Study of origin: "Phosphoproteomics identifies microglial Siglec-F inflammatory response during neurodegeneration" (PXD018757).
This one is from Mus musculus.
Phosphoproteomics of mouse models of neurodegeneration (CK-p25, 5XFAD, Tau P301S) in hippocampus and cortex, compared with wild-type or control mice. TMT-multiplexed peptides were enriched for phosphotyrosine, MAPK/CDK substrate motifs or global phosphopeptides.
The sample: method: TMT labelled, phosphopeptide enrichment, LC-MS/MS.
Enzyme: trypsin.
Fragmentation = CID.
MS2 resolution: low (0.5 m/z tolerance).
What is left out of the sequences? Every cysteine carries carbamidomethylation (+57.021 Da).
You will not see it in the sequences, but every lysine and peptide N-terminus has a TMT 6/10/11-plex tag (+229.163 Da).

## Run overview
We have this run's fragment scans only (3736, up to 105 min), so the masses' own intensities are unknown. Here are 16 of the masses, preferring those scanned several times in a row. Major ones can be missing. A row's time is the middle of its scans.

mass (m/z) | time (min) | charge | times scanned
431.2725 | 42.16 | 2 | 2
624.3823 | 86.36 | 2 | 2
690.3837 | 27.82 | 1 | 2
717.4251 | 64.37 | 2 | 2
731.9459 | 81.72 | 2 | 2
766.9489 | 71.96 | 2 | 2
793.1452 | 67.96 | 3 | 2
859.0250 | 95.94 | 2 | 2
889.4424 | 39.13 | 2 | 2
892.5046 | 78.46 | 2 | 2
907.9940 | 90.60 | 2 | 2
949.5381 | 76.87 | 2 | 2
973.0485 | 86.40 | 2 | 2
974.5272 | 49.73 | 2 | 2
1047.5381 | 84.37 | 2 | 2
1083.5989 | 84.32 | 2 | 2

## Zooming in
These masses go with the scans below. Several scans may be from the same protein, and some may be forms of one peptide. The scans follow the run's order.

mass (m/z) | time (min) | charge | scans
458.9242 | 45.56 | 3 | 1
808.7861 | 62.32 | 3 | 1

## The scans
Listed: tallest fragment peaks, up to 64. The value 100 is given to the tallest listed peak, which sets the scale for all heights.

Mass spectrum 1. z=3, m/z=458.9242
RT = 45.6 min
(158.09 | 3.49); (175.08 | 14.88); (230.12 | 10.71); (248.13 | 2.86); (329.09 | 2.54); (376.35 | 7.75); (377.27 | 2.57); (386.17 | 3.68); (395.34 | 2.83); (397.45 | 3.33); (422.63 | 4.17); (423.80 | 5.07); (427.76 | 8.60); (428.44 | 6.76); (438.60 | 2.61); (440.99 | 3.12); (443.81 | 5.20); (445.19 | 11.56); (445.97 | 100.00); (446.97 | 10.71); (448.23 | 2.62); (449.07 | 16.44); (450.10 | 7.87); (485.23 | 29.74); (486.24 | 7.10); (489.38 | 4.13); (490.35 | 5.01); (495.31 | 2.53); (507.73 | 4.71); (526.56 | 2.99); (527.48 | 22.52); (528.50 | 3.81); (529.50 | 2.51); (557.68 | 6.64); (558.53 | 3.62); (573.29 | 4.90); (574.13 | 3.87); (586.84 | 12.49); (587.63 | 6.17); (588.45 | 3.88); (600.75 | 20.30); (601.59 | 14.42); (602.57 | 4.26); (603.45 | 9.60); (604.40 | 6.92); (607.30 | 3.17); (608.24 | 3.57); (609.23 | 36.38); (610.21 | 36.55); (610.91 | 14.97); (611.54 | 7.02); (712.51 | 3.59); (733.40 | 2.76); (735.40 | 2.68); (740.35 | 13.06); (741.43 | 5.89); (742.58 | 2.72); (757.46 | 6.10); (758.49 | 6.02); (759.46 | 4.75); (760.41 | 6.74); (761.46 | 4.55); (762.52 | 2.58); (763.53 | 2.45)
Explained peaks:
ion	m/z
y1	175.08
y3	485.23
b4^2	445.97
b5^2	527.48
b6^2	600.75
y3 iso1	486.24
Shortlist:
- MKGDYFR (strong, 90%)
From: 14-3-3 protein beta/alpha (Ywhab, Q9CQV8) (or a close relative)

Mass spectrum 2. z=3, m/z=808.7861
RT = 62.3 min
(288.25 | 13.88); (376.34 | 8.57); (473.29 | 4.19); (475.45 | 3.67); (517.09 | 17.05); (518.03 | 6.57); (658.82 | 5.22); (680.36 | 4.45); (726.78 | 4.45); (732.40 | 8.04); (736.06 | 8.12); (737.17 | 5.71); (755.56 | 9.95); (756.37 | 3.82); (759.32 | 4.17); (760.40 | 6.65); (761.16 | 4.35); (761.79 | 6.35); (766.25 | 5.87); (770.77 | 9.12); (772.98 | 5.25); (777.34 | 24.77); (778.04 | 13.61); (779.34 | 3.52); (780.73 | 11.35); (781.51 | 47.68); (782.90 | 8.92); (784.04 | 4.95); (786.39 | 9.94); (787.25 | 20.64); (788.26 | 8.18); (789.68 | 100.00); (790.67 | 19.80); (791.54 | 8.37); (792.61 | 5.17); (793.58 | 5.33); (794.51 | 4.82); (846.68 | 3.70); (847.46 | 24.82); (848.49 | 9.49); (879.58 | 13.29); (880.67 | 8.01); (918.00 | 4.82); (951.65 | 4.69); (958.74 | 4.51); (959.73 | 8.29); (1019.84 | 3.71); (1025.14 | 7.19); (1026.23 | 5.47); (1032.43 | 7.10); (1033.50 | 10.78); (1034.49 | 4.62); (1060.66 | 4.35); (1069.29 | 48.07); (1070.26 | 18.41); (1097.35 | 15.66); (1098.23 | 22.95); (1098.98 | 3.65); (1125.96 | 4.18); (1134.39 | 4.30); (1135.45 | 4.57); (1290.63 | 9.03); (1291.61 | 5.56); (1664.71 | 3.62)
Explained peaks:
ion	m/z
y2	288.25
y4	760.40
y11^2	789.68
b4	732.40
b5	847.46
b12	1664.71
b14^2	1069.29
y11-18^2	780.73
y15-18^2	1025.14
b5 iso1	848.49
Shortlist:
- QNFIDPLQNLHDKDLR (strong, 90%)
From: Endophilin-A1 (Sh3gl2, Q62420)

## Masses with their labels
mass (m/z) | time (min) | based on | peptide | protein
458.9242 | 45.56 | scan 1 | MKGDYFR | Ywhab (or a close relative)
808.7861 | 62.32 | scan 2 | QNFIDPLQNLHDKDLR | Sh3gl2